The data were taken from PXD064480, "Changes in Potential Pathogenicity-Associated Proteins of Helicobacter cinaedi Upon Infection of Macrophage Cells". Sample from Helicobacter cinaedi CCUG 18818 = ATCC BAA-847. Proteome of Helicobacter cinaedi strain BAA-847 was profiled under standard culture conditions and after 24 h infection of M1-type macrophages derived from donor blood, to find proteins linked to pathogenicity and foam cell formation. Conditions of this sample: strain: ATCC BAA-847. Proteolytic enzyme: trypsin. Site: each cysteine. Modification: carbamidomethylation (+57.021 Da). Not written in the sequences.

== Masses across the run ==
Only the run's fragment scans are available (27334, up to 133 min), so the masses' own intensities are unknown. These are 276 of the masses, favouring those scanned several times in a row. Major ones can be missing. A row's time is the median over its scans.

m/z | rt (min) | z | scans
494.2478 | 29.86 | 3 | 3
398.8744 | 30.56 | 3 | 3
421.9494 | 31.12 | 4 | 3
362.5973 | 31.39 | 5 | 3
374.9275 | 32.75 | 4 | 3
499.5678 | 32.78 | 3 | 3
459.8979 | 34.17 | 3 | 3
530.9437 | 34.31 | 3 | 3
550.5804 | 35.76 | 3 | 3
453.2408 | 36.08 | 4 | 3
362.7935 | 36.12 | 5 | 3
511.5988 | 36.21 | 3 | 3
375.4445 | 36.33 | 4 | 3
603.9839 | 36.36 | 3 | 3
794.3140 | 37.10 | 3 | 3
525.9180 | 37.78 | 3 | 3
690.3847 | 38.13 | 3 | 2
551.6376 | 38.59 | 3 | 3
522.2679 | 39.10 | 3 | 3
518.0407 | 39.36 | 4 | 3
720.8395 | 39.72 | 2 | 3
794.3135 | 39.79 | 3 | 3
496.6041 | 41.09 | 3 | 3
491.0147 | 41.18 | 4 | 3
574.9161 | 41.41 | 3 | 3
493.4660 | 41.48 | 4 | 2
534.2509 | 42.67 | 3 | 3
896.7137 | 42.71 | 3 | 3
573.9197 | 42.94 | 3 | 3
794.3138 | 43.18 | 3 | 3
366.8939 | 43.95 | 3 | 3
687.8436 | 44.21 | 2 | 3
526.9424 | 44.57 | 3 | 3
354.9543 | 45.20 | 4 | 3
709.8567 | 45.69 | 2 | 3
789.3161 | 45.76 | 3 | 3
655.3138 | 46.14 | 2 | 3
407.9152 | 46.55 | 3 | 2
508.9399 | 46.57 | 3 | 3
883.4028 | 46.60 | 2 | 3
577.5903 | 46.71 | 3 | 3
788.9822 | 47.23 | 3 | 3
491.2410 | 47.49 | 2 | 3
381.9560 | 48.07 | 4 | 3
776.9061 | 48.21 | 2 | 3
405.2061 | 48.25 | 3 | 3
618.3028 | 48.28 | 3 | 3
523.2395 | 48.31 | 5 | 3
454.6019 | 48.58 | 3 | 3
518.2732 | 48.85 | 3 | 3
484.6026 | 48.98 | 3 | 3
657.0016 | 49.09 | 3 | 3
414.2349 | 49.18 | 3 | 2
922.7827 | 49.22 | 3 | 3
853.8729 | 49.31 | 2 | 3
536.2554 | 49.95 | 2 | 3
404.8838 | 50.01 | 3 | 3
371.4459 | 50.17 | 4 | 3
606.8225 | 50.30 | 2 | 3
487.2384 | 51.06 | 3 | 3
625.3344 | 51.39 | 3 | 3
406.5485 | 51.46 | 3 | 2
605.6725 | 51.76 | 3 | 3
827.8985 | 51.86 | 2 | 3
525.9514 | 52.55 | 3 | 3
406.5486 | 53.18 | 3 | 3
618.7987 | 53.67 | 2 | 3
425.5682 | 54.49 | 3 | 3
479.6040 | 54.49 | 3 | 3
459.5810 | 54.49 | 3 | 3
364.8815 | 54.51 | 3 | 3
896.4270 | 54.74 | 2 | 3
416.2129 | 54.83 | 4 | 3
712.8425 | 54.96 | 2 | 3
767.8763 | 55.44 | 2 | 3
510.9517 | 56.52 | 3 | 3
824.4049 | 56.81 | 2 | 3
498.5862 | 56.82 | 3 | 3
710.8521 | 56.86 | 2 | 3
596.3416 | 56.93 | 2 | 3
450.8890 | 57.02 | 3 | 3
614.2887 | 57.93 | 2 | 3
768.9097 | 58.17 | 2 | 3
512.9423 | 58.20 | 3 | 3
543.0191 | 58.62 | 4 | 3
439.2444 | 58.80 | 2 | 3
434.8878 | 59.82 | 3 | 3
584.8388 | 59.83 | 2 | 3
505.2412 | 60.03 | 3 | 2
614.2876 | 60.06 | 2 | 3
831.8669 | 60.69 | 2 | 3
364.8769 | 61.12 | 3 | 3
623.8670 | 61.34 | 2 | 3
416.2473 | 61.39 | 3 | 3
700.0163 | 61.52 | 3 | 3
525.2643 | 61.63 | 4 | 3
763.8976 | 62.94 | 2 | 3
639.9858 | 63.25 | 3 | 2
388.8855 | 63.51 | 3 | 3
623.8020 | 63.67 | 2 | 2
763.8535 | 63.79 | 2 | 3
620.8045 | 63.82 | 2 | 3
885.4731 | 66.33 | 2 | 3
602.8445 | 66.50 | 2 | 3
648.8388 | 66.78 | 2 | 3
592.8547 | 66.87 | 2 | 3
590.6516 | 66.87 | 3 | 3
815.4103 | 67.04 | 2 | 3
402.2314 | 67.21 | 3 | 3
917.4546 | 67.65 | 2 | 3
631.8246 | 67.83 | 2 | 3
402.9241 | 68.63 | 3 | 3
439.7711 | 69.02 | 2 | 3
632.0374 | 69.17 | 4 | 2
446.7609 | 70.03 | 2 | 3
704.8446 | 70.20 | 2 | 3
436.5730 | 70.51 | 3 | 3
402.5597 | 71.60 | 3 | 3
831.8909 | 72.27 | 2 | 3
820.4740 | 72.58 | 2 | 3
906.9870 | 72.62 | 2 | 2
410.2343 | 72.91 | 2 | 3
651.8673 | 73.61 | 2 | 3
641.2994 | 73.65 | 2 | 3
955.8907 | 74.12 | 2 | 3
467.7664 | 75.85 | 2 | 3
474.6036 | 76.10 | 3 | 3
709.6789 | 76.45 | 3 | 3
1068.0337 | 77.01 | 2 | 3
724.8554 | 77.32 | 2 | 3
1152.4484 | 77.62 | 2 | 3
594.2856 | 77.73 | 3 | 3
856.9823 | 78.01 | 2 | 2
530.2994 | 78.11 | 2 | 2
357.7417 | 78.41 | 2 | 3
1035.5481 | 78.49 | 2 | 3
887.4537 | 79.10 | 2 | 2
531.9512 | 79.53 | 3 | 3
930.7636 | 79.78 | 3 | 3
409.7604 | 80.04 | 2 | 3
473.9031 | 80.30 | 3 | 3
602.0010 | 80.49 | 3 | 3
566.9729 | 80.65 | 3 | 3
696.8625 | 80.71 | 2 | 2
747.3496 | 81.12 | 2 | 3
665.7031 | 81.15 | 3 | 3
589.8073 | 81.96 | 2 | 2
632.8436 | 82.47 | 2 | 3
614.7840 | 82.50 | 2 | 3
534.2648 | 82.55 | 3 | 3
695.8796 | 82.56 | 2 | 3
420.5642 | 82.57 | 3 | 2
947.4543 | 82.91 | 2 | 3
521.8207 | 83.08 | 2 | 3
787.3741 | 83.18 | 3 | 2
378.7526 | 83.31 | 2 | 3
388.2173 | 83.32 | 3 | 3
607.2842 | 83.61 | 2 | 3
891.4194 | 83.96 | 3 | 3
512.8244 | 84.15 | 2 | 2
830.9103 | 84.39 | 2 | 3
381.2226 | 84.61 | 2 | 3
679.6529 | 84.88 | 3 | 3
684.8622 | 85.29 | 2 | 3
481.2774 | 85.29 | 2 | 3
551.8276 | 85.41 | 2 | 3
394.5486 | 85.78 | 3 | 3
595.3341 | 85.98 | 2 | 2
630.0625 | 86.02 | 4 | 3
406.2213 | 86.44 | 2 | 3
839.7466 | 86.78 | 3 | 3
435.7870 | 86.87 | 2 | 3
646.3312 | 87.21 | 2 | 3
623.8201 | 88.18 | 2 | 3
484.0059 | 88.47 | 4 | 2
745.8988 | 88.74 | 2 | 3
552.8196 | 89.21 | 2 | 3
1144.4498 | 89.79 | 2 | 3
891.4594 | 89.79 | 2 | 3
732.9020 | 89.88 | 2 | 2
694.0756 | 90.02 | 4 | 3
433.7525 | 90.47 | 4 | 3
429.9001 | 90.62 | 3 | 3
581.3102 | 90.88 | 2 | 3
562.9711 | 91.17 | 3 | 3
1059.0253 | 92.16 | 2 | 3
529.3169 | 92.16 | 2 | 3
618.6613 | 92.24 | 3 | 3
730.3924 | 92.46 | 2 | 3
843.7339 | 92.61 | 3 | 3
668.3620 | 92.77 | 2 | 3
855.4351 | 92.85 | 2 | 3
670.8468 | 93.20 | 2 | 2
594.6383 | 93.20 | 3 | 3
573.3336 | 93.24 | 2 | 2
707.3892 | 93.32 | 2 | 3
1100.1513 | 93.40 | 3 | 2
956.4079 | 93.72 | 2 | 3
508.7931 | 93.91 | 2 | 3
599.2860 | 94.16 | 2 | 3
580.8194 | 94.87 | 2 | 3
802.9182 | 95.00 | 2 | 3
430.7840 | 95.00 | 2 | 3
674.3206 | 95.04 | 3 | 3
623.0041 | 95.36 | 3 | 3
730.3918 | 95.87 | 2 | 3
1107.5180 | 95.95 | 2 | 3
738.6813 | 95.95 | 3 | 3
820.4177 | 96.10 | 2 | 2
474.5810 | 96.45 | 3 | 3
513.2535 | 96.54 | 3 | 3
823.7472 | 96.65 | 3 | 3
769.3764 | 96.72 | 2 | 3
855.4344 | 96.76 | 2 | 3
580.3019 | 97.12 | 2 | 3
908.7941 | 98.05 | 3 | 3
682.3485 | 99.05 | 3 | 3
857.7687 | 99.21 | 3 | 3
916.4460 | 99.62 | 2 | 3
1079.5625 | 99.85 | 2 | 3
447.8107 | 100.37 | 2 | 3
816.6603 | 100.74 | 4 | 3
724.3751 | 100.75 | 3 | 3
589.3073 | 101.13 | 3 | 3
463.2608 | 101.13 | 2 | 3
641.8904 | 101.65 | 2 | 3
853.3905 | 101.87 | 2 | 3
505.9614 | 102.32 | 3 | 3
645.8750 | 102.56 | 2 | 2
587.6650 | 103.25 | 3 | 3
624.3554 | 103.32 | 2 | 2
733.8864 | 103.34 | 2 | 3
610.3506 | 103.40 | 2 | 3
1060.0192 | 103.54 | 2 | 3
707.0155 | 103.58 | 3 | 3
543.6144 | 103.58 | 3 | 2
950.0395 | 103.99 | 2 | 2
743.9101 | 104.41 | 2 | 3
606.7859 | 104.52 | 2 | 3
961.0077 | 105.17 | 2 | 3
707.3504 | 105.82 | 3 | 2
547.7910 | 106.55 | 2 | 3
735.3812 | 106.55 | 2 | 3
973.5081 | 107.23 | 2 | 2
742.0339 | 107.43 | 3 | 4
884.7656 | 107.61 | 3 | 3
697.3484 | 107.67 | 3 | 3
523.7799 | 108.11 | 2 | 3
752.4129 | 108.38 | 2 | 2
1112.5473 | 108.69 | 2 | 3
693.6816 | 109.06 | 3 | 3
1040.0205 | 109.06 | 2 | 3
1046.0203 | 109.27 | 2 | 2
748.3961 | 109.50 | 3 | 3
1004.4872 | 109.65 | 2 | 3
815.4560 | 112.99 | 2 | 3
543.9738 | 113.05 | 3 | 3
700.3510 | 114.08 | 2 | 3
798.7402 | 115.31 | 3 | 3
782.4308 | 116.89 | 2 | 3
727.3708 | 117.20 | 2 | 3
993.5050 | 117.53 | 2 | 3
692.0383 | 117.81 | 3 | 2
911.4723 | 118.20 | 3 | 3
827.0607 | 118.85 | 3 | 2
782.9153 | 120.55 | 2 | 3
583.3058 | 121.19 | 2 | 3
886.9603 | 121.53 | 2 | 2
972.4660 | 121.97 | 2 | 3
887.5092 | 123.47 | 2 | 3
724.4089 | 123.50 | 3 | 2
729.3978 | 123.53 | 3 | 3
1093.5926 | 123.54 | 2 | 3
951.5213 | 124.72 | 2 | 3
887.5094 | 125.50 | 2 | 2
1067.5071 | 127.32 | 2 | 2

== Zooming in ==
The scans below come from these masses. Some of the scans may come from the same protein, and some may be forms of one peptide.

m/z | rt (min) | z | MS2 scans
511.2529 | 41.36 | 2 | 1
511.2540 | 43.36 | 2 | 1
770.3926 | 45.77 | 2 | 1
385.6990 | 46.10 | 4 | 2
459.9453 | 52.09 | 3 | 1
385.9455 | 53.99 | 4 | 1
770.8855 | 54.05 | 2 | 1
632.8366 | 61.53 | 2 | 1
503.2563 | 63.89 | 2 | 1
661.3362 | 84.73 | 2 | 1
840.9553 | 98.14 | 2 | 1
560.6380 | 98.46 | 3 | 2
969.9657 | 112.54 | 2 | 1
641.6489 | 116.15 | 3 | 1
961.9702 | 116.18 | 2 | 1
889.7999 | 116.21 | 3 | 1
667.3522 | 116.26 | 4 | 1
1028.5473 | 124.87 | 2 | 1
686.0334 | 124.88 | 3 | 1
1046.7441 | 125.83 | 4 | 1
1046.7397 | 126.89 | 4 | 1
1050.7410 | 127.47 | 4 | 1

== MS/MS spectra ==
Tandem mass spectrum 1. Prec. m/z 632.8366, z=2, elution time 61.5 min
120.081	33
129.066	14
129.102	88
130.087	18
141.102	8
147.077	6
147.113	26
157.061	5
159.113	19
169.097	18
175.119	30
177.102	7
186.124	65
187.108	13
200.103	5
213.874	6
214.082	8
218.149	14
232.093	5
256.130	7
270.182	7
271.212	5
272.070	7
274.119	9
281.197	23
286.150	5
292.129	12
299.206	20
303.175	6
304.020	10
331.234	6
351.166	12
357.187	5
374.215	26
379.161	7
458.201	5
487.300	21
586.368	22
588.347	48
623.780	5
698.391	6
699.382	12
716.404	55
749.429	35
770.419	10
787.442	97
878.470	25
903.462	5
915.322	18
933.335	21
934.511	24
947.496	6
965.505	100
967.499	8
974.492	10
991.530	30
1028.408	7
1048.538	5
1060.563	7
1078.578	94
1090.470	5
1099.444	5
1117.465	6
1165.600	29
Proposed peptides: {"VSSGFAQTLAQR": "99%"}
Source protein: Methyl-accepting chemotaxis protein (HCBAA847_1823, A0AAI8QHS2)
Identified fragments:
- 175.119: y1
- 303.175: y2
- 374.215: y3
- 487.300: y4
- 588.347: y5
- 716.404: y6
- 787.442: y7
- 934.511: y8
- 991.530: y9
- 1165.600: y11
- 187.108: b2
- 286.150: y2-NH3
- 357.187: y3-NH3
- 698.391: y6-H2O
- 699.382: y6-NH3
- 770.419: y7-NH3
- 1060.563: y10-H2O
- 169.097: b2-H2O
- 256.130: b3-H2O
- 159.113: a2
- 200.103: int AQ
- 214.082: int SSG-H2O
- 232.093: int SSG
- 274.119: int SGF-H2O
- 292.129: int SGF
- 379.161: int SSGF
- 120.081: F immonium
Probable second peptide in the scan: GKISEYGLQLR/2 at m/z 632.36, with b2 186.124, b3 299.206, y5 586.368, y6 749.429, y7 878.470, y8 965.505

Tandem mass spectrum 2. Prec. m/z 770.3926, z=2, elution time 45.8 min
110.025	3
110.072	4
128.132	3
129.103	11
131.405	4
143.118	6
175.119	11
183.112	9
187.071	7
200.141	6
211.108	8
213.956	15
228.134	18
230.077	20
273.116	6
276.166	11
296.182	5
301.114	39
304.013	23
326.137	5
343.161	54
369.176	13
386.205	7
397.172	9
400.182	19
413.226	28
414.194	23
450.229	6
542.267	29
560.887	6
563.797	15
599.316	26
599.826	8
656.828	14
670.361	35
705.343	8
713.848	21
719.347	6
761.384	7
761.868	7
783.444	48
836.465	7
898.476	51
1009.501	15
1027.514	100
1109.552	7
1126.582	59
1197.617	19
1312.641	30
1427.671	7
Proposed peptides: {"INDAVEDIKEHTR": "99%"}
Source protein: Methyl-accepting chemotaxis protein (HCBAA847_1823, A0AAI8QHS2)
Identified fragments:
- 175.119: y1
- 276.166: y2
- 413.226: y3
- 542.267: y4
- 670.361: y5
- 783.444: y6
- 898.476: y7
- 1027.514: y8
- 1126.582: y9
- 563.797: y9++
- 1197.617: y10
- 599.316: y10++
- 1312.641: y11
- 656.828: y11++
- 713.848: y12++
- 228.134: b2
- 343.161: b3
- 414.194: b4
- 1009.501: y8-H2O
- 705.343: y12-NH3++
- 211.108: b2-NH3
- 326.137: b3-NH3
- 397.172: b4-NH3
- 1109.552: b10-H2O
- 200.141: a2
- 386.205: a4
- 761.384: p-H2O++
- 761.868: p-NH3++
- 187.071: int DA
- 230.077: int ND
- 301.114: int NDA
- 400.182: int NDAV
- 110.072: H immonium

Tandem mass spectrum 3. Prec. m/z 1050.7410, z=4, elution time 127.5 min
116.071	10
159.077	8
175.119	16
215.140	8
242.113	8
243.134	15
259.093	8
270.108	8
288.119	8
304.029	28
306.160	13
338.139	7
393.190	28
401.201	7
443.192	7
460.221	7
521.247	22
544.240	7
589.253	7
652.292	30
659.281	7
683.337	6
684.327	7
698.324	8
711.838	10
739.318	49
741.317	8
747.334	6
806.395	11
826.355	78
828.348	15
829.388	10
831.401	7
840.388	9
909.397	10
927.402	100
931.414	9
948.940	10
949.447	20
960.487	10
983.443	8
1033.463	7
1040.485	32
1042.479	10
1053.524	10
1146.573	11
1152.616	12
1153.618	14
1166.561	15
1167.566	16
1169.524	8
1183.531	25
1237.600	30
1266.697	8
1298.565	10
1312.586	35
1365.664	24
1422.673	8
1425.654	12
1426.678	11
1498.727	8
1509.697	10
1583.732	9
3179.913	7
Proposed peptides: {"ASELEEAVSH[Oxidation]LAQGSTSQASSLEQTASAIEEITSSMQSMR isolated at M+2": "85%"}
Source protein: Methyl-accepting chemotaxis protein (HCBAA847_1823, A0AAI8QHS2)
Identified fragments:
- 175.119: y1
- 306.160: y2
- 393.190: y3
- 521.247: y4
- 652.292: y5
- 739.318: y6
- 826.355: y7
- 927.402: y8
- 1040.485: y9
- 1169.524: y10
- 1298.565: y11
- 159.077: b2
- 288.119: b3
- 401.201: b4
- 659.281: b6
- 829.388: b8
- 909.397: y8-H2O
- 270.108: b3-H2O
- 215.140: int IT
- 243.134: int EL
- 259.093: int EE

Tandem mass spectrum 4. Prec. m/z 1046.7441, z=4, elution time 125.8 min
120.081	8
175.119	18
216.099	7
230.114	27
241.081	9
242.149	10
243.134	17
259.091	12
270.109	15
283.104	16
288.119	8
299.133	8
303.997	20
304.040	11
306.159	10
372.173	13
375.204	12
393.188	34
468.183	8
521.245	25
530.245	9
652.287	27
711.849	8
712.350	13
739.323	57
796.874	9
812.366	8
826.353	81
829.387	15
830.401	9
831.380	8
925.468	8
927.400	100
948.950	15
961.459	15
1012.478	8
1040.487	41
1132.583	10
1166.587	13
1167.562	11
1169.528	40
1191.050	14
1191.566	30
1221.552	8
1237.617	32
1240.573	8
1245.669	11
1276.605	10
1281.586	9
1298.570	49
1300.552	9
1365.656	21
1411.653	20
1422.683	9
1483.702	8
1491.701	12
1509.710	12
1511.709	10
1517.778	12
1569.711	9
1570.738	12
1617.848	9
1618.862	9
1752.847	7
Proposed peptides: {"ASELEEAVSHLAQGSTSQASSLEQTASAIEEITSSMQSMR isolated at M+2": "98%"}
Source protein: Methyl-accepting chemotaxis protein (HCBAA847_1823, A0AAI8QHS2)
Identified fragments:
- 175.119: y1
- 306.159: y2
- 393.188: y3
- 521.245: y4
- 652.287: y5
- 739.323: y6
- 826.353: y7
- 927.400: y8
- 1040.487: y9
- 1169.528: y10
- 1298.570: y11
- 1411.653: y12
- 1569.711: y14
- 288.119: b3
- 530.245: b5
- 829.387: b8
- 1166.587: b11
- 1237.617: b12
- 1365.656: b13
- 1422.683: b14
- 711.849: b14++
- 1509.710: b15
- 948.950: b19++
- 812.366: y15-NH3++
- 270.109: b3-H2O
- 1491.701: b15-H2O
- 796.874: b16-H2O++
- 216.099: int SQ
- 230.114: int QT
- 241.081: int EE-H2O
- 243.134: int EL
- 259.091: int EE
- 372.173: int ELE
- 712.350: b14++ iso1

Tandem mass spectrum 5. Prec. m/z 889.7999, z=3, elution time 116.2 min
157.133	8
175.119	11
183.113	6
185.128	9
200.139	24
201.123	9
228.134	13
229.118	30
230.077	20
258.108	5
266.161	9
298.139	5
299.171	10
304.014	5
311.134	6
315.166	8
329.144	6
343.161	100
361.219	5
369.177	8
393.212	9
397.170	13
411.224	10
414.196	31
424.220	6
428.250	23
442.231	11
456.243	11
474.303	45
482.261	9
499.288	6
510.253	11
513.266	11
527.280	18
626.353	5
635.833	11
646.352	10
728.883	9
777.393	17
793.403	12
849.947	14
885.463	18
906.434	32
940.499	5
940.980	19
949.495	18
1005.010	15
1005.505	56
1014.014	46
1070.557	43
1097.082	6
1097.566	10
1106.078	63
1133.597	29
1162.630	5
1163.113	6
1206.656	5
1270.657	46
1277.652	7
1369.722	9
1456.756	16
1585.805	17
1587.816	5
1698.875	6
Proposed peptides: {"IDNIAIEQAIESVHKVEMGDLSVR isolated at M+1": "99%"}
Source protein: Methyl-accepting chemotaxis protein (HCBAA847_1823, A0AAI8QHS2)
Identified fragments:
- 175.119: y1
- 361.219: y3
- 474.303: y4
- 646.352: y6
- 777.393: y7
- 906.434: y8
- 1005.505: y9
- 1133.597: y10
- 1270.657: y11
- 635.833: y11++
- 1369.722: y12
- 1456.756: y13
- 728.883: y13++
- 1585.805: y14
- 793.403: y14++
- 1698.875: y15
- 849.947: y15++
- 885.463: y16++
- 949.495: y17++
- 1014.014: y18++
- 1070.557: y19++
- 1106.078: y20++
- 229.118: b2
- 343.161: b3
- 456.243: b4
- 527.280: b5
- 940.980: y17-NH3++
- 1005.010: y18-H2O++
- 1097.566: y20-NH3++
- 510.253: b5-NH3
- 201.123: a2
- 315.166: a3
- 428.250: a4
- 499.288: a5
- 157.133: int IA-CO
- 185.128: int IA
- 200.139: int NI-CO
- 228.134: int NI
- 230.077: int DN
- 258.108: int EQ
- 266.161: int HK
- 299.171: int NIA
- 311.134: int EQA-H2O
- 329.144: int EQA
- 414.196: int DNIA
- 442.231: int AIEQ

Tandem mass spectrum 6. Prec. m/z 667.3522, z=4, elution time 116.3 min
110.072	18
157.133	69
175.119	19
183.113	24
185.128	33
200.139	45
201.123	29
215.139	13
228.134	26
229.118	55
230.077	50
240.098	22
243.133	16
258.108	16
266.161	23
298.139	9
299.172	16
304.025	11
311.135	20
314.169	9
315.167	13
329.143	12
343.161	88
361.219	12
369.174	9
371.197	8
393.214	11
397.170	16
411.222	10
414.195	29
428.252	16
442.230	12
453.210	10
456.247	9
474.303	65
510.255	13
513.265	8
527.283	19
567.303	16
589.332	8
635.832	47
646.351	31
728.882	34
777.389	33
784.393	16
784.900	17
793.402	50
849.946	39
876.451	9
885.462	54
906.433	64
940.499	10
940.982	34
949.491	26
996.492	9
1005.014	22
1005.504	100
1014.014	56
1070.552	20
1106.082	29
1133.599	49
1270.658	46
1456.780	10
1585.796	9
Proposed peptides: {"IDNIAIEQAIESVHKVEMGDLSVR": "99%"}
Source protein: Methyl-accepting chemotaxis protein (HCBAA847_1823, A0AAI8QHS2)
Identified fragments:
- 175.119: y1
- 361.219: y3
- 474.303: y4
- 589.332: y5
- 646.351: y6
- 777.389: y7
- 906.433: y8
- 1005.504: y9
- 1133.599: y10
- 567.303: y10++
- 1270.658: y11
- 635.832: y11++
- 728.882: y13++
- 1585.796: y14
- 793.402: y14++
- 849.946: y15++
- 885.462: y16++
- 949.491: y17++
- 1014.014: y18++
- 1070.552: y19++
- 1106.082: y20++
- 229.118: b2
- 343.161: b3
- 456.247: b4
- 527.283: b5
- 784.393: y14-H2O++
- 876.451: y16-H2O++
- 940.982: y17-NH3++
- 1005.014: y18-H2O++
- 510.255: b5-NH3
- 201.123: a2
- 315.167: a3
- 428.252: a4
- 157.133: int IA-CO
- 185.128: int IA
- 200.139: int NI-CO
- 215.139: int IE-CO
- 228.134: int NI
- 230.077: int DN
- 240.098: int EQ-H2O
- 243.133: int IE
- 258.108: int EQ
- 266.161: int HK
- 299.172: int NIA
- 311.135: int EQA-H2O
- 314.169: int AIE
- 329.143: int EQA
- 442.230: int AIEQ
- 453.210: int ESVH
- 110.072: H immonium
- 784.900: y14-H2O++ iso1

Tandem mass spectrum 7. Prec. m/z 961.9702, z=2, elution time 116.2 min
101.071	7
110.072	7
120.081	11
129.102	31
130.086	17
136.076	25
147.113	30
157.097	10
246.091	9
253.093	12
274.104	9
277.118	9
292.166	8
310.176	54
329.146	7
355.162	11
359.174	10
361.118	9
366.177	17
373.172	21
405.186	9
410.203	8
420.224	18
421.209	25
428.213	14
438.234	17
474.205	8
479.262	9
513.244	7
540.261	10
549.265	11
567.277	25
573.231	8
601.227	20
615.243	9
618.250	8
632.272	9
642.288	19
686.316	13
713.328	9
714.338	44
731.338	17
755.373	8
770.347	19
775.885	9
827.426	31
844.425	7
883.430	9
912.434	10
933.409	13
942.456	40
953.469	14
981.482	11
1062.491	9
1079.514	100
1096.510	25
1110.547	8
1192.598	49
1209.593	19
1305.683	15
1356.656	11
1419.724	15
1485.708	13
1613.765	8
Proposed peptides: {"VGTDMNLIHDIFEQYK": "99%"}
Source protein: Methyl-accepting chemotaxis protein (HCBAA847_1823, A0AAI8QHS2)
Identified fragments:
- 147.113: y1
- 310.176: y2
- 438.234: y3
- 567.277: y4
- 714.338: y5
- 827.426: y6
- 942.456: y7
- 1079.514: y8
- 540.261: y8++
- 1192.598: y9
- 1305.683: y10
- 1419.724: y11
- 775.885: y12++
- 912.434: y15++
- 157.097: b2
- 373.172: b4
- 618.250: b6
- 731.338: b7
- 844.425: b8
- 981.482: b9
- 1096.510: b10
- 1209.593: b11
- 1356.656: b12
- 1485.708: b13
- 1613.765: b14
- 130.086: y1-NH3
- 292.166: y2-H2O
- 420.224: y3-H2O
- 421.209: y3-NH3
- 549.265: y4-H2O
- 1062.491: y8-NH3
- 355.162: b4-H2O
- 601.227: b6-NH3
- 713.328: b7-H2O
- 129.102: a2
- 246.091: int MN
- 253.093: int HD
- 274.104: int GTD
- 277.118: int FE
- 359.174: int MNL
- 361.118: int DMN
- 366.177: int IHD
- 474.205: int DMNL
- 479.262: int LIHD
- 513.244: int HDIF
- 101.071: Q immonium
- 110.072: H immonium
- 120.081: F immonium
- 136.076: Y immonium

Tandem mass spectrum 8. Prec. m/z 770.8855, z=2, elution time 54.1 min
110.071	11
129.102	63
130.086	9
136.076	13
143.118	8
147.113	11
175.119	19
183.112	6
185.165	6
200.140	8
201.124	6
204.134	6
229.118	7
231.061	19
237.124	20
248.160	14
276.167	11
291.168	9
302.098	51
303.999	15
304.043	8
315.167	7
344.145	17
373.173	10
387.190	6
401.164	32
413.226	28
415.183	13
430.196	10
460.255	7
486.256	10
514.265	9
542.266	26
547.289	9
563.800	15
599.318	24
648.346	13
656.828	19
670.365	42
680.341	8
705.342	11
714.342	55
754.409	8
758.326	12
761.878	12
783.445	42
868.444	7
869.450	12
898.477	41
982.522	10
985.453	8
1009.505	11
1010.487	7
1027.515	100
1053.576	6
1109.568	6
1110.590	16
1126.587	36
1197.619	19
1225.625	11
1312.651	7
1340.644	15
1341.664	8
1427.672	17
Relative to scan 2, the neutral mass is about 0.99 Da heavier. The peaks in common include scan 2's y7, y8, y9, y9++, y10, y10++, y11 and y11++. Shifted by that mass, divided by the ion's charge: that scan's b2 to 229.118, b3 to 344.145, b4 to 415.183, y12++ to 714.342.
Proposed peptides: {"IN[Deamidated]DAVEDIKEHTR": "99%"}
Source protein: Methyl-accepting chemotaxis protein (HCBAA847_1823, A0AAI8QHS2)
Identified fragments:
- 175.119: y1
- 276.167: y2
- 413.226: y3
- 542.266: y4
- 670.365: y5
- 783.445: y6
- 898.477: y7
- 1027.515: y8
- 514.265: y8++
- 1126.587: y9
- 563.800: y9++
- 1197.619: y10
- 599.318: y10++
- 1312.651: y11
- 656.828: y11++
- 1427.672: y12
- 714.342: y12++
- 229.118: b2
- 344.145: b3
- 415.183: b4
- 758.326: b7
- 1009.505: y8-H2O
- 1010.487: y8-NH3
- 1109.568: y9-NH3
- 705.342: y12-H2O++
- 201.124: a2
- 387.190: a4
- 761.878: p-H2O++
- 231.061: int N[Deamidated]D
- 302.098: int N[Deamidated]DA
- 401.164: int N[Deamidated]DAV
- 486.256: int EDIK
- 110.071: H immonium

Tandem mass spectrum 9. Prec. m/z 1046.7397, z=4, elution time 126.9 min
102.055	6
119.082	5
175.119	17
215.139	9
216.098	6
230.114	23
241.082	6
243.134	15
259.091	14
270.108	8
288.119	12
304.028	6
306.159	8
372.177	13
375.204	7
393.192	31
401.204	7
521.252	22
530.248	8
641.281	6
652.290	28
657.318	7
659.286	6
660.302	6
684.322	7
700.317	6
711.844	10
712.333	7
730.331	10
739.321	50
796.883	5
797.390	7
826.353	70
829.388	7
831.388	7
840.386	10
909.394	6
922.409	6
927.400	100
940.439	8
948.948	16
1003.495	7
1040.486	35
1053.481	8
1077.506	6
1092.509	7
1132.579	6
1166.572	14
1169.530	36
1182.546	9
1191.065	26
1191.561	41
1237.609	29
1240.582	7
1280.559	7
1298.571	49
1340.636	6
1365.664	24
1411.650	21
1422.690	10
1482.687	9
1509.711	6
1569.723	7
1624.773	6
Proposed peptides: {"ASELEEAVSHLAQGSTSQASSLEQ[Deamidated]TASAIEEITSSMQSMR isolated at M+1": "50%", "ASELEEAVSHLAQGSTSQASSLEQTASAIEEITSSMQSMR isolated at M+2": "35%"}
Source protein: Methyl-accepting chemotaxis protein (HCBAA847_1823, A0AAI8QHS2)
Identified fragments for the first candidate:
- 175.119: y1
- 306.159: y2
- 393.192: y3
- 521.252: y4
- 652.290: y5
- 739.321: y6
- 826.353: y7
- 927.400: y8
- 1040.486: y9
- 1169.530: y10
- 1298.571: y11
- 1411.650: y12
- 1482.687: y13
- 1569.723: y14
- 288.119: b3
- 401.204: b4
- 530.248: b5
- 659.286: b6
- 730.331: b7
- 829.388: b8
- 1053.481: b10
- 1166.572: b11
- 1237.609: b12
- 1365.664: b13
- 1422.690: b14
- 711.844: b14++
- 1509.711: b15
- 948.948: b19++
- 1092.509: b22++
- 909.394: y8-H2O
- 1280.559: y11-H2O
- 270.108: b3-H2O
- 641.281: b6-H2O
- 796.883: b16-H2O++
- 840.386: b17-H2O++
- 940.439: b19-NH3++
- 215.139: int IT
- 216.098: int SQ
- 230.114: int ASA
- 241.082: int EE-H2O
- 243.134: int EL
- 259.091: int EE
- 372.177: int ELE
- 102.055: E immonium
- 797.390: b16-H2O++ iso1

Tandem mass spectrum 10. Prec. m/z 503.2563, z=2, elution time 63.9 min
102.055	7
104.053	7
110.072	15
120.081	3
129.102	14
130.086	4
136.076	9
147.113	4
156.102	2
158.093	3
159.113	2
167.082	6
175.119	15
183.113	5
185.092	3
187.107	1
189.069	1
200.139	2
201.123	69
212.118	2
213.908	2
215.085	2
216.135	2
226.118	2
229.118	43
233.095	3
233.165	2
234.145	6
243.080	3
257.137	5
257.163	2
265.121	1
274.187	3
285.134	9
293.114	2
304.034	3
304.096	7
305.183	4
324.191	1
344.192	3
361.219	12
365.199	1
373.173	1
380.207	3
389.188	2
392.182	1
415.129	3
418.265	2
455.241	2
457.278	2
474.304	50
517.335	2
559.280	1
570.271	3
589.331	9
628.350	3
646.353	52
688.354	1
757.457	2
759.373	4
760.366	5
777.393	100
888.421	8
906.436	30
Relative to scan 6, this peptide measures about 1660.88 Da lighter. Recurring here: that scan's y1, y3, y4, y5, y6, y7 and y8.
Proposed peptides: {"VEMGDLSVR": "99%"}
Source protein: Methyl-accepting chemotaxis protein (HCBAA847_1823, A0AAI8QHS2)
Identified fragments:
- 175.119: y1
- 274.187: y2
- 361.219: y3
- 474.304: y4
- 589.331: y5
- 646.353: y6
- 777.393: y7
- 906.436: y8
- 229.118: b2
- 158.093: y1-NH3
- 257.163: y2-NH3
- 344.192: y3-NH3
- 457.278: y4-NH3
- 760.366: y7-NH3
- 888.421: y8-H2O
- 201.123: a2
- 159.113: int SV-CO
- 187.107: int SV
- 189.069: int MG
- 304.096: int MGD
- 373.173: int GDLS
- 102.055: E immonium
- 104.053: M immonium

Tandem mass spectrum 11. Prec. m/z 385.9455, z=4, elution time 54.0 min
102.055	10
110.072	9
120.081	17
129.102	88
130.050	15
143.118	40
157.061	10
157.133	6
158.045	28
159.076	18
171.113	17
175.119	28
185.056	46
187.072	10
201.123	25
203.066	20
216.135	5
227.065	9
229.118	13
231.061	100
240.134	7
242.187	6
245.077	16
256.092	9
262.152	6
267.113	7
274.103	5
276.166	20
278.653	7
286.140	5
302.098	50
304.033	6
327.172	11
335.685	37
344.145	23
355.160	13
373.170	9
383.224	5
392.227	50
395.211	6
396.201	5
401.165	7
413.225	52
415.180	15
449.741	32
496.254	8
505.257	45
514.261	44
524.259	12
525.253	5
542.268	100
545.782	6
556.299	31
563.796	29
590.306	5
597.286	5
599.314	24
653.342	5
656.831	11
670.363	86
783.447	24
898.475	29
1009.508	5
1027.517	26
Same neutral mass as scan 8, at another charge and at about the same time. Shared peaks include that scan's y4, y5, y6, y7, y8, y9++, y10++ and y11++.
Proposed peptides: {"IN[Deamidated]DAVEDIKEHTR": "98%"}
Source protein: Methyl-accepting chemotaxis protein (HCBAA847_1823, A0AAI8QHS2)
Identified fragments:
- 175.119: y1
- 276.166: y2
- 413.225: y3
- 542.268: y4
- 670.363: y5
- 335.685: y5++
- 783.447: y6
- 392.227: y6++
- 898.475: y7
- 449.741: y7++
- 1027.517: y8
- 563.796: y9++
- 599.314: y10++
- 656.831: y11++
- 229.118: b2
- 344.145: b3
- 415.180: b4
- 395.211: y3-H2O
- 396.201: y3-NH3
- 524.259: y4-H2O
- 653.342: y5-NH3
- 327.172: y5-NH3++
- 383.224: y6-H2O++
- 1009.508: y8-H2O
- 505.257: y8-H2O++
- 590.306: y10-H2O++
- 201.123: a2
- 514.261: p+++
- 143.118: int AV-CO
- 159.076: int DA-CO
- 171.113: int AV
- 187.072: int DA
- 203.066: int N[Deamidated]D-CO
- 227.065: int ED-H2O
- 231.061: int N[Deamidated]D
- 242.187: int IK
- 245.077: int ED
- 286.140: int DAV
- 302.098: int N[Deamidated]DA
- 401.165: int N[Deamidated]DAV
- 496.254: int KEHT
- 102.055: E immonium
- 110.072: H immonium

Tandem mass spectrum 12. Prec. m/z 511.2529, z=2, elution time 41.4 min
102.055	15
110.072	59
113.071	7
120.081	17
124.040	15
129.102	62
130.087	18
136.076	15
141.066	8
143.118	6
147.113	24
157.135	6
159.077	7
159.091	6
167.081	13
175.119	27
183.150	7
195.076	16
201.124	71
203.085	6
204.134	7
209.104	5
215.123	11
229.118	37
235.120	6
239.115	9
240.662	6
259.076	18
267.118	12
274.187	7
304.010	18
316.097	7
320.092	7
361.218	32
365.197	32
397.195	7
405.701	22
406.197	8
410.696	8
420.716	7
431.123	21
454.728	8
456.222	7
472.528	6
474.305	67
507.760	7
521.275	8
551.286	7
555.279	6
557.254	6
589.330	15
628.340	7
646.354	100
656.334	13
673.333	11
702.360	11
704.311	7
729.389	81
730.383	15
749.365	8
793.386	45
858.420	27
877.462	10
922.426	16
Relative to scan 10, the neutral mass is about 15.99 Da heavier. Recurring here: scan 10's b2, y1, y2, y3, y4, y5 and y6. Moved by the same mass: that scan's y7 to 793.386, y8 to 922.426.
Proposed peptides: {"VEM[Oxidation]GDLSVR": "99%"}
Source protein: Methyl-accepting chemotaxis protein (HCBAA847_1823, A0AAI8QHS2)
Identified fragments:
- 175.119: y1
- 274.187: y2
- 361.218: y3
- 474.305: y4
- 589.330: y5
- 646.354: y6
- 793.386: y7
- 397.195: y7++
- 922.426: y8
- 229.118: b2
- 628.340: y6-H2O
- 729.389: y7-CH4SO
- 365.197: y7-CH4SO++
- 201.124: a2
- 320.092: int M[Oxidation]GD
- 102.055: E immonium

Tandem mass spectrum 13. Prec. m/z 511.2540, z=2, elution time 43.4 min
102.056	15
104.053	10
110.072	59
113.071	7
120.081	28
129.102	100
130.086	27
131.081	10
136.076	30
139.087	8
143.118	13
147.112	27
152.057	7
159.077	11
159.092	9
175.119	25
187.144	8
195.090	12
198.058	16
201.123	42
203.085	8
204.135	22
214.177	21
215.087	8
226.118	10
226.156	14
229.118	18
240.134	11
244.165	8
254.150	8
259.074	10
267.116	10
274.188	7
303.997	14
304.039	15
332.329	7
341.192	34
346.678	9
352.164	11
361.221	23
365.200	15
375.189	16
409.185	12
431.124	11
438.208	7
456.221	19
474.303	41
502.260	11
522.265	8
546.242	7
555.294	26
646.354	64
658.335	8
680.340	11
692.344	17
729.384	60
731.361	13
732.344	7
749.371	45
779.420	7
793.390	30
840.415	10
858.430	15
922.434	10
Same precursor as scan 12, but 2 min later. Shared peaks include that scan's b2, y1, y2, y3, y4, y6, y7 and y8.
Proposed peptides: {"VEM[Oxidation]GDLSVR": "99%"}
Source protein: Methyl-accepting chemotaxis protein (HCBAA847_1823, A0AAI8QHS2)
Identified fragments:
- 175.119: y1
- 274.188: y2
- 361.221: y3
- 474.303: y4
- 646.354: y6
- 793.390: y7
- 922.434: y8
- 229.118: b2
- 858.430: y8-CH4SO
- 201.123: a2
- 102.056: E immonium
- 104.053: M immonium

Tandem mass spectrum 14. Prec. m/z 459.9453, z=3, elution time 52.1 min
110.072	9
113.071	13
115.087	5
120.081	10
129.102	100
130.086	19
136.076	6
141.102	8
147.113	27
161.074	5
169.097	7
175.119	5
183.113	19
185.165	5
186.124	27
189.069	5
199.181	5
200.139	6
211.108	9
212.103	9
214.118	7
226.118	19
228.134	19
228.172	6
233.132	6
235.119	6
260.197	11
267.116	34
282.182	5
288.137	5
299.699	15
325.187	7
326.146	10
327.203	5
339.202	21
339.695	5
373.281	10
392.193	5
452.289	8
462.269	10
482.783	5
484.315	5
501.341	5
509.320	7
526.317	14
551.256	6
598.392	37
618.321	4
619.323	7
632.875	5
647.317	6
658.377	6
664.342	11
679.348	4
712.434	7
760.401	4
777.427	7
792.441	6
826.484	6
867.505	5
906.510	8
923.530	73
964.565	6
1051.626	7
Proposed peptides: {"LNVKPNNPQLIK": "99%"}
Source protein: Methyl-accepting chemotaxis protein (HCBAA847_1823, A0AAI8QHS2)
Identified fragments:
- 147.113: y1
- 260.197: y2
- 373.281: y3
- 501.341: y4
- 598.392: y5
- 299.699: y5++
- 712.434: y6
- 826.484: y7
- 923.530: y8
- 462.269: y8++
- 1051.626: y9
- 526.317: y9++
- 632.875: y11++
- 228.134: b2
- 327.203: b3
- 129.102: y1-H2O
- 130.086: y1-NH3
- 484.315: y4-NH3
- 906.510: y8-NH3
- 211.108: b2-NH3
- 325.187: b6-NH3++
- 200.139: a2
- 326.146: int PNN
- 339.202: int PQL
- 452.289: int PQLI
- 551.256: int PNNPQ
- 664.342: int PNNPQL

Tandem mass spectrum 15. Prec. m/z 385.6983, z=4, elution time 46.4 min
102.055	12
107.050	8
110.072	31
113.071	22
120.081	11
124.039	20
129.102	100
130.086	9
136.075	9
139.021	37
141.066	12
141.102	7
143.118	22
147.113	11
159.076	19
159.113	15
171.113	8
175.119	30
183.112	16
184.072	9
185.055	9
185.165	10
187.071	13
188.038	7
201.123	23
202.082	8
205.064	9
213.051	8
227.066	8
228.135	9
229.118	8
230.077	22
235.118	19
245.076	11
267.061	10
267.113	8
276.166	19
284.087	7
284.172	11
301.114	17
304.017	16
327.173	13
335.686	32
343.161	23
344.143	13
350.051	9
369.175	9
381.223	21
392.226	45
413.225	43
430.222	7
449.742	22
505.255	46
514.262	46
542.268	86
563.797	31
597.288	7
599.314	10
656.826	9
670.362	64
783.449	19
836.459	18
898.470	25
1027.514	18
The same neutral mass as scan 2, in a different charge state. The peaks in common include scan 2's y4, y5, y6, y7, y8, y9++, y10++ and y11++.
Proposed peptides: {"INDAVEDIKEHTR": "99%"}
Source protein: Methyl-accepting chemotaxis protein (HCBAA847_1823, A0AAI8QHS2)
Identified fragments:
- 175.119: y1
- 276.166: y2
- 413.225: y3
- 542.268: y4
- 670.362: y5
- 335.686: y5++
- 783.449: y6
- 392.226: y6++
- 898.470: y7
- 449.742: y7++
- 1027.514: y8
- 514.262: y8++
- 563.797: y9++
- 599.314: y10++
- 656.826: y11++
- 228.135: b2
- 343.161: b3
- 327.173: y5-NH3++
- 505.255: y8-H2O++
- 143.118: int AV-CO
- 159.076: int DA-CO
- 171.113: int AV
- 187.071: int DA
- 201.123: int VE-CO
- 202.082: int ND-CO
- 227.066: int ED-H2O
- 229.118: int VE
- 230.077: int ND
- 245.076: int ED
- 301.114: int NDA
- 344.143: int VED
- 102.055: E immonium
- 110.072: H immonium

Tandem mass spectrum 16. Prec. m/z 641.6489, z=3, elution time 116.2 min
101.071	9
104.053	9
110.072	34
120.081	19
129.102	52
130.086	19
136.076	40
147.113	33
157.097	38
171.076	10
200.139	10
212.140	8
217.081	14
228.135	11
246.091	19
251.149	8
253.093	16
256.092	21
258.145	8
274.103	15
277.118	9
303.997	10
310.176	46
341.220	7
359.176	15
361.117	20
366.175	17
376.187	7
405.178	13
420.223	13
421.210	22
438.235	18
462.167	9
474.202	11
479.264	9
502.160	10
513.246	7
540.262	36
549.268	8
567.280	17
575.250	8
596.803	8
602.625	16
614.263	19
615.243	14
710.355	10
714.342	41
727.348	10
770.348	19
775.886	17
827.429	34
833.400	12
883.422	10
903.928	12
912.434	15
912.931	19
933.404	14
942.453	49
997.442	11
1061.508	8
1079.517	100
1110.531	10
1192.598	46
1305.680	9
Same neutral mass as scan 7, in a different charge state and at about the same time. The peaks in common include scan 7's y6, y7, y8, y8++, y9, y10, y12++ and y15++.
Proposed peptides: {"VGTDMNLIHDIFEQYK": "99%"}
Source protein: Methyl-accepting chemotaxis protein (HCBAA847_1823, A0AAI8QHS2)
Identified fragments:
- 147.113: y1
- 310.176: y2
- 438.235: y3
- 567.280: y4
- 714.342: y5
- 827.429: y6
- 942.453: y7
- 1079.517: y8
- 540.262: y8++
- 1192.598: y9
- 596.803: y9++
- 1305.680: y10
- 775.886: y12++
- 833.400: y13++
- 912.434: y15++
- 157.097: b2
- 258.145: b3
- 130.086: y1-NH3
- 420.223: y3-H2O
- 421.210: y3-NH3
- 549.268: y4-H2O
- 1061.508: y8-H2O
- 903.928: y15-NH3++
- 129.102: a2
- 200.139: int NL-CO
- 217.081: int TD
- 228.135: int NL
- 246.091: int MN
- 251.149: int IH
- 253.093: int HD
- 256.092: int GTD-H2O
- 274.103: int GTD
- 277.118: int FE
- 341.220: int NLI
- 359.176: int MNL
- 361.117: int DMN
- 366.175: int IHD
- 376.187: int DIF
- 405.178: int FEQ
- 462.167: int TDMN
- 474.202: int DMNL
- 479.264: int LIHD
- 513.246: int HDIF
- 101.071: Q immonium
- 104.053: M immonium
- 110.072: H immonium
- 120.081: F immonium
- 136.076: Y immonium
- 912.931: y15++ iso1

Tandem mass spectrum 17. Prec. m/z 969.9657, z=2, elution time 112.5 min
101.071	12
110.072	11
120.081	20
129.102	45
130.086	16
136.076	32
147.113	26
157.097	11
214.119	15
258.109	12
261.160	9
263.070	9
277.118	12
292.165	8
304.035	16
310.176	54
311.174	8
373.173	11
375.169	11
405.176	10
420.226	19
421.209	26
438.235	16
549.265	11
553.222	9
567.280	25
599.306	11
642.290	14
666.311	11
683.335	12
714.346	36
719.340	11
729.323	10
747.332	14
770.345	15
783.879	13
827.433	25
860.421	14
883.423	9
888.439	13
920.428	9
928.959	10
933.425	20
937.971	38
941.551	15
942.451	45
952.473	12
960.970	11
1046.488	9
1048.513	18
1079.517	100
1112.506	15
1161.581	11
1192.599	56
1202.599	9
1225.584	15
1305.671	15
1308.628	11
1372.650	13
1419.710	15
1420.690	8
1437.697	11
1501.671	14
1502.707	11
Relative to scan 7, the neutral mass is about 15.99 Da heavier. Recurring here: scan 7's y4, y5, y6, y7, y8, y9, y10 and y11. Shifted by that mass: that scan's b7 to 747.332, b8 to 860.421, b10 to 1112.506, b11 to 1225.584, b12 to 1372.650.
Proposed peptides: {"VGTDM[Oxidation]NLIHDIFEQYK": "99%"}
Source protein: Methyl-accepting chemotaxis protein (HCBAA847_1823, A0AAI8QHS2)
Identified fragments:
- 147.113: y1
- 310.176: y2
- 438.235: y3
- 567.280: y4
- 714.346: y5
- 827.433: y6
- 942.451: y7
- 1079.517: y8
- 1192.599: y9
- 1305.671: y10
- 1419.710: y11
- 783.879: y12++
- 920.428: y15++
- 157.097: b2
- 373.173: b4
- 747.332: b7
- 860.421: b8
- 1112.506: b10
- 1225.584: b11
- 1372.650: b12
- 1501.671: b13
- 130.086: y1-NH3
- 292.165: y2-H2O
- 420.226: y3-H2O
- 421.209: y3-NH3
- 549.265: y4-H2O
- 883.423: y14-NH3++
- 888.439: y15-CH4SO++
- 683.335: b7-CH4SO
- 729.323: b7-H2O
- 1437.697: b13-CH4SO
- 129.102: a2
- 719.340: a7
- 937.971: p-CH4SO++
- 960.970: p-H2O++
- 258.109: int EQ
- 261.160: int IF
- 263.070: int DM[Oxidation]
- 277.118: int FE
- 375.169: int M[Oxidation]NL
- 405.176: int FEQ
- 101.071: Q immonium
- 110.072: H immonium
- 120.081: F immonium
- 136.076: Y immonium

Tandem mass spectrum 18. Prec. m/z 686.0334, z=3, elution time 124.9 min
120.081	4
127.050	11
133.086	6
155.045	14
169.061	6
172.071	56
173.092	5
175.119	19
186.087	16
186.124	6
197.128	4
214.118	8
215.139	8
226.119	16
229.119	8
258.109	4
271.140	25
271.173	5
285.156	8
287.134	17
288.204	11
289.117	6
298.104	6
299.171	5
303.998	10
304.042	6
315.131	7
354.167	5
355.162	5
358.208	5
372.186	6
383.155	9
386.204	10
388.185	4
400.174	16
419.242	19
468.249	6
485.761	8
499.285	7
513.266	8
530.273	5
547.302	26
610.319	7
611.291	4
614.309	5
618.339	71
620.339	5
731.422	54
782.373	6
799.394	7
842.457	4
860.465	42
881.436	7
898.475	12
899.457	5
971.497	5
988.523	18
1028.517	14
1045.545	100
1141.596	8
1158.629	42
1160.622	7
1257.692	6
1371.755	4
Proposed peptides: {"GNVEITANVLGQEIAQMLR": "99%"}
Source protein: Methyl-accepting chemotaxis protein (HCBAA847_1823, A0AAI8QHS2)
Identified fragments:
- 175.119: y1
- 288.204: y2
- 419.242: y3
- 547.302: y4
- 618.339: y5
- 731.422: y6
- 860.465: y7
- 988.523: y8
- 1045.545: y9
- 1158.629: y10
- 1257.692: y11
- 172.071: b2
- 271.140: b3
- 513.266: b5
- 614.309: b6
- 799.394: b8
- 271.173: y2-NH3
- 530.273: y4-NH3
- 842.457: y7-H2O
- 971.497: y8-NH3
- 485.761: y8-H2O++
- 1028.517: y9-NH3
- 1141.596: y10-NH3
- 155.045: b2-NH3
- 383.155: b4-NH3
- 782.373: b8-NH3
- 881.436: b9-NH3
- 173.092: int TA
- 186.087: int AN
- 186.124: int NV-CO
- 197.128: int IT-H2O
- 214.118: int NV
- 215.139: int IT
- 229.119: int VE
- 258.109: int QE
- 285.156: int ANV
- 287.134: int TAN
- 299.171: int LGQ
- 315.131: int GQE
- 386.204: int TANV

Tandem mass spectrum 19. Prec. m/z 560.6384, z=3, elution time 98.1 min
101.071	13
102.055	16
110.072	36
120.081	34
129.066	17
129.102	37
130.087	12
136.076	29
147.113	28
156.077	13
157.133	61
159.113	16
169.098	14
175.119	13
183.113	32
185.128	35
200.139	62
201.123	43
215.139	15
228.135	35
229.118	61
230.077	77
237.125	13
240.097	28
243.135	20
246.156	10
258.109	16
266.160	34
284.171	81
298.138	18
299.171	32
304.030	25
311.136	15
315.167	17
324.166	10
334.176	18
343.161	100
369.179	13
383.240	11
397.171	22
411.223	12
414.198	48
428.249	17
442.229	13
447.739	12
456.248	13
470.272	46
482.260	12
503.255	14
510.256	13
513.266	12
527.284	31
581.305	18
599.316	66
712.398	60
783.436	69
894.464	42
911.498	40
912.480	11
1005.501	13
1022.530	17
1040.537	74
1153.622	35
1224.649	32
Against scan 6, this peptide measures about 986.49 Da lighter. The peaks in common include scan 6's b2, b3, b4 and b5. Shifted by that mass: that scan's y10 to 147.113 (y1 here), y11 to 284.171 (y2 here), y14 to 599.316 (y5 here).
Proposed peptides: {"IDNIAIEQAIESVHK": "99%"}
Source protein: Methyl-accepting chemotaxis protein (HCBAA847_1823, A0AAI8QHS2)
Identified fragments:
- 147.113: y1
- 284.171: y2
- 383.240: y3
- 470.272: y4
- 599.316: y5
- 712.398: y6
- 783.436: y7
- 911.498: y8
- 1040.537: y9
- 1153.622: y10
- 1224.649: y11
- 229.118: b2
- 343.161: b3
- 456.248: b4
- 527.284: b5
- 129.102: y1-H2O
- 130.087: y1-NH3
- 266.160: y2-H2O
- 581.305: y5-H2O
- 894.464: y8-NH3
- 447.739: y8-NH3++
- 1022.530: y9-H2O
- 510.256: b5-NH3
- 201.123: a2
- 315.167: a3
- 428.249: a4
- 157.133: int IA-CO
- 185.128: int IA
- 200.139: int NI-CO
- 215.139: int IE-CO
- 228.135: int NI
- 230.077: int DN
- 240.097: int EQ-H2O
- 243.135: int IE
- 258.109: int EQ
- 299.171: int NIA
- 324.166: int SVH
- 414.198: int DNIA
- 442.229: int AIEQ
- 101.071: Q immonium
- 102.055: E immonium
- 110.072: H immonium

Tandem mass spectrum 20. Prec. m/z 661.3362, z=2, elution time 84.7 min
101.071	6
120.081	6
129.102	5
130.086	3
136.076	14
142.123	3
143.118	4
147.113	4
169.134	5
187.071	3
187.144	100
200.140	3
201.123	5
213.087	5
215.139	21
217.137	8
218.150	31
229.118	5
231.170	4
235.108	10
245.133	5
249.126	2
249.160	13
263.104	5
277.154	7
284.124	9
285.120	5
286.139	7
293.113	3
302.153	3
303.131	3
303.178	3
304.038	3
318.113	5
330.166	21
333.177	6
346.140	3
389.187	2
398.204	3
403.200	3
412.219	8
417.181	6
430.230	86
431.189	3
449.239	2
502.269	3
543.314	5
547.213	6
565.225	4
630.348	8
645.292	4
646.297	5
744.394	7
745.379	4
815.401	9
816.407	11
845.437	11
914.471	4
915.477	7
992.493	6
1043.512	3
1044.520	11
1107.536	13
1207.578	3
Proposed peptides: {"TLDFTNSIPDAK": "99%"}
Source protein: Methyl-accepting chemotaxis protein (HCBAA847_1823, A0AAI8QHS2)
Identified fragments:
- 147.113: y1
- 218.150: y2
- 333.177: y3
- 430.230: y4
- 543.314: y5
- 630.348: y6
- 744.394: y7
- 845.437: y8
- 1107.536: y10
- 215.139: b2
- 330.166: b3
- 129.102: y1-H2O
- 130.086: y1-NH3
- 200.140: y2-H2O
- 201.123: y2-NH3
- 412.219: y4-H2O
- 187.144: a2
- 187.071: int DA
- 213.087: int PD
- 229.118: int LD
- 235.108: int DF-CO
- 249.126: int FT
- 263.104: int DF
- 284.124: int PDA
- 285.120: int TNS-H2O
- 303.131: int TNS
- 120.081: F immonium

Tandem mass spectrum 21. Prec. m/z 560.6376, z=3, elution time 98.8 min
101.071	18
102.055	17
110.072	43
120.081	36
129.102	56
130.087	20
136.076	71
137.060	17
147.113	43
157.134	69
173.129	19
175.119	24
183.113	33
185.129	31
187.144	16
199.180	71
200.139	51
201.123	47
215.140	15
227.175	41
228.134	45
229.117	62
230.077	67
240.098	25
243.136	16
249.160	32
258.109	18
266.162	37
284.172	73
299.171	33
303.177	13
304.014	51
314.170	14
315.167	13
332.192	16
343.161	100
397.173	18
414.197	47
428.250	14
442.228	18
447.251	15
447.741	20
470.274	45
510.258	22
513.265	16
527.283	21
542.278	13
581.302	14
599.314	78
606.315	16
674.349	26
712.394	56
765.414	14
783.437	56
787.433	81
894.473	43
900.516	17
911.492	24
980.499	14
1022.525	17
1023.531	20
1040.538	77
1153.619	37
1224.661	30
Same precursor as scan 19. Recurring here: scan 19's y4, y5, y6, y7, y8, y9, y10 and y11.
Proposed peptides: {"IDNIAIEQAIESVHK": "99%"}
Source protein: Methyl-accepting chemotaxis protein (HCBAA847_1823, A0AAI8QHS2)
Identified fragments:
- 147.113: y1
- 284.172: y2
- 470.274: y4
- 599.314: y5
- 712.394: y6
- 783.437: y7
- 911.492: y8
- 1040.538: y9
- 1153.619: y10
- 1224.661: y11
- 229.117: b2
- 343.161: b3
- 527.283: b5
- 129.102: y1-H2O
- 130.087: y1-NH3
- 266.162: y2-H2O
- 581.302: y5-H2O
- 765.414: y7-H2O
- 894.473: y8-NH3
- 447.251: y8-H2O++
- 447.741: y8-NH3++
- 1022.525: y9-H2O
- 510.258: b5-NH3
- 201.123: a2
- 315.167: a3
- 157.134: int IA-CO
- 185.129: int IA
- 200.139: int NI-CO
- 215.140: int IE-CO
- 228.134: int NI
- 230.077: int DN
- 240.098: int EQ-H2O
- 243.136: int IE
- 258.109: int EQ
- 299.171: int NIA
- 314.170: int AIE
- 414.197: int DNIA
- 442.228: int AIEQ
- 101.071: Q immonium
- 102.055: E immonium
- 110.072: H immonium
- 1023.531: y9-H2O iso1

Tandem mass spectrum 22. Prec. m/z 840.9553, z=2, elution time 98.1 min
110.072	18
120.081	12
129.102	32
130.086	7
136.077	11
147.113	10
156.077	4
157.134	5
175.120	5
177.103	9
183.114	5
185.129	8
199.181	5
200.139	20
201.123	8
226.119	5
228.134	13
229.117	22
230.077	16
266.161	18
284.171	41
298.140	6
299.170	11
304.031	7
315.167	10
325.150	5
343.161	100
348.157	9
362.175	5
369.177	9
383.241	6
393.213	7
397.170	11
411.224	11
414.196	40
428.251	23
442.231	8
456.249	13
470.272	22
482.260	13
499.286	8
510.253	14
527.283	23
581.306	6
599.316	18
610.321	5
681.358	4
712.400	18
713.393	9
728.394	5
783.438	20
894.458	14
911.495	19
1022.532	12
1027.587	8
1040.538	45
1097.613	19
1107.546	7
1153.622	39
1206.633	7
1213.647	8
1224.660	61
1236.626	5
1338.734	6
Proposed peptides: {"IDNIAIEQAIESVHK isolated at M+1": "99%"}
Source protein: Methyl-accepting chemotaxis protein (HCBAA847_1823, A0AAI8QHS2)
Identified fragments:
- 147.113: y1
- 284.171: y2
- 383.241: y3
- 470.272: y4
- 599.316: y5
- 712.400: y6
- 783.438: y7
- 911.495: y8
- 1040.538: y9
- 1153.622: y10
- 1224.660: y11
- 229.117: b2
- 343.161: b3
- 456.249: b4
- 527.283: b5
- 129.102: y1-H2O
- 130.086: y1-NH3
- 266.161: y2-H2O
- 581.306: y5-H2O
- 1022.532: y9-H2O
- 325.150: b3-H2O
- 510.253: b5-NH3
- 201.123: a2
- 315.167: a3
- 428.251: a4
- 499.286: a5
- 157.134: int IA-CO
- 185.129: int IA
- 200.139: int NI-CO
- 228.134: int NI
- 230.077: int DN
- 299.170: int NIA
- 414.196: int DNIA
- 442.231: int AIEQ
- 110.072: H immonium

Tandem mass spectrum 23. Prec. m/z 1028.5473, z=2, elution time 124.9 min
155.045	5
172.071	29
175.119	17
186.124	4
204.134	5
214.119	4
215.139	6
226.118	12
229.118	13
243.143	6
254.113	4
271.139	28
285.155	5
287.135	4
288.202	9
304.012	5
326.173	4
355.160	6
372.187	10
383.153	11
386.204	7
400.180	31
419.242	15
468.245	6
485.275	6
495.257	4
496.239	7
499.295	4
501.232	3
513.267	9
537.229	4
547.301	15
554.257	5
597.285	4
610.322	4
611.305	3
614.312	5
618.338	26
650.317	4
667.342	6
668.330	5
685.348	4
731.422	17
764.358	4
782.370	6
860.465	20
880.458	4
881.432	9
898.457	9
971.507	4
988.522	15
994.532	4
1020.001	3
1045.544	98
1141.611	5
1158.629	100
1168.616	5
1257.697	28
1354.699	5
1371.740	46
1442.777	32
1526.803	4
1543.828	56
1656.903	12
The same neutral mass as scan 18, in a different charge state and at about the same time. The peaks in common include scan 18's y4, y5, y6, y7, y8, y9, y10 and y11.
Proposed peptides: {"GNVEITANVLGQEIAQMLR": "99%"}
Source protein: Methyl-accepting chemotaxis protein (HCBAA847_1823, A0AAI8QHS2)
Identified fragments:
- 175.119: y1
- 288.202: y2
- 419.242: y3
- 547.301: y4
- 618.338: y5
- 731.422: y6
- 860.465: y7
- 988.522: y8
- 1045.544: y9
- 1158.629: y10
- 1257.697: y11
- 1371.740: y12
- 1442.777: y13
- 1543.828: y14
- 1656.903: y15
- 172.071: b2
- 271.139: b3
- 400.180: b4
- 513.267: b5
- 614.312: b6
- 685.348: b7
- 898.457: b9
- 1141.611: y10-NH3
- 1526.803: y14-NH3
- 155.045: b2-NH3
- 254.113: b3-NH3
- 383.153: b4-NH3
- 495.257: b5-H2O
- 496.239: b5-NH3
- 597.285: b6-NH3
- 667.342: b7-H2O
- 668.330: b7-NH3
- 782.370: b8-NH3
- 880.458: b9-H2O
- 881.432: b9-NH3
- 243.143: a3
- 372.187: a4
- 186.124: int NV-CO
- 214.119: int NV
- 215.139: int IT
- 229.118: int VE
- 285.155: int ANV
- 287.135: int TAN
- 386.204: int TANV

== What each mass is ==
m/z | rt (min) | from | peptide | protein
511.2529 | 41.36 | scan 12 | VEM[Oxidation]GDLSVR | Methyl-accepting chemotaxis protein (A0AAI8QHS2)
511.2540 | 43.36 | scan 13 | VEM[Oxidation]GDLSVR | Methyl-accepting chemotaxis protein (A0AAI8QHS2)
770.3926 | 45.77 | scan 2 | INDAVEDIKEHTR | Methyl-accepting chemotaxis protein (A0AAI8QHS2)
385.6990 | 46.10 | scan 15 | INDAVEDIKEHTR | Methyl-accepting chemotaxis protein (A0AAI8QHS2)
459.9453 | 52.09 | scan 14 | LNVKPNNPQLIK | Methyl-accepting chemotaxis protein (A0AAI8QHS2)
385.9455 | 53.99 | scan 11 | IN[Deamidated]DAVEDIKEHTR | Methyl-accepting chemotaxis protein (A0AAI8QHS2)
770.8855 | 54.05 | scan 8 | IN[Deamidated]DAVEDIKEHTR | Methyl-accepting chemotaxis protein (A0AAI8QHS2)
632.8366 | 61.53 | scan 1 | VSSGFAQTLAQR | Methyl-accepting chemotaxis protein (A0AAI8QHS2)
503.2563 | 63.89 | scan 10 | VEMGDLSVR | Methyl-accepting chemotaxis protein (A0AAI8QHS2)
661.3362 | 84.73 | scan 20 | TLDFTNSIPDAK | Methyl-accepting chemotaxis protein (A0AAI8QHS2)
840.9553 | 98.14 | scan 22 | IDNIAIEQAIESVHK isolated at M+1 | Methyl-accepting chemotaxis protein (A0AAI8QHS2)
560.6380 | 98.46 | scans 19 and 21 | IDNIAIEQAIESVHK | Methyl-accepting chemotaxis protein (A0AAI8QHS2)
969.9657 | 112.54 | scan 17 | VGTDM[Oxidation]NLIHDIFEQYK | Methyl-accepting chemotaxis protein (A0AAI8QHS2)
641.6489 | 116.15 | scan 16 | VGTDMNLIHDIFEQYK | Methyl-accepting chemotaxis protein (A0AAI8QHS2)
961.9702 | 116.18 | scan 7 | VGTDMNLIHDIFEQYK | Methyl-accepting chemotaxis protein (A0AAI8QHS2)
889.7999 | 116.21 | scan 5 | IDNIAIEQAIESVHKVEMGDLSVR isolated at M+1 | Methyl-accepting chemotaxis protein (A0AAI8QHS2)
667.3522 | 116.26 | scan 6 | IDNIAIEQAIESVHKVEMGDLSVR | Methyl-accepting chemotaxis protein (A0AAI8QHS2)
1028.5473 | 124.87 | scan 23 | GNVEITANVLGQEIAQMLR | Methyl-accepting chemotaxis protein (A0AAI8QHS2)
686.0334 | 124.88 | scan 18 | GNVEITANVLGQEIAQMLR | Methyl-accepting chemotaxis protein (A0AAI8QHS2)
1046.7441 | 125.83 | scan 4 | ASELEEAVSHLAQGSTSQASSLEQTASAIEEITSSMQSMR isolated at M+2 | Methyl-accepting chemotaxis protein (A0AAI8QHS2)
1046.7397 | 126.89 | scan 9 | ASELEEAVSHLAQGSTSQASSLEQ[Deamidated]TASAIEEITSSMQSMR isolated at M+1 (uncertain) | Methyl-accepting chemotaxis protein (A0AAI8QHS2)
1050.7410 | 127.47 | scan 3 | ASELEEAVSH[Oxidation]LAQGSTSQASSLEQTASAIEEITSSMQSMR isolated at M+2 | Methyl-accepting chemotaxis protein (A0AAI8QHS2)

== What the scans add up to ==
- Scans 1, 2, 3, 4, 5, 6, 7, 8, 9, 10, 11, 12, 13, 14, 15, 16, 17, 18, 19, 20, 21, 22 and 23: 10 peptides of Methyl-accepting chemotaxis protein (HCBAA847_1823, A0AAI8QHS2). These scans cover residues 396-444 and 460-558 of its 699 residues.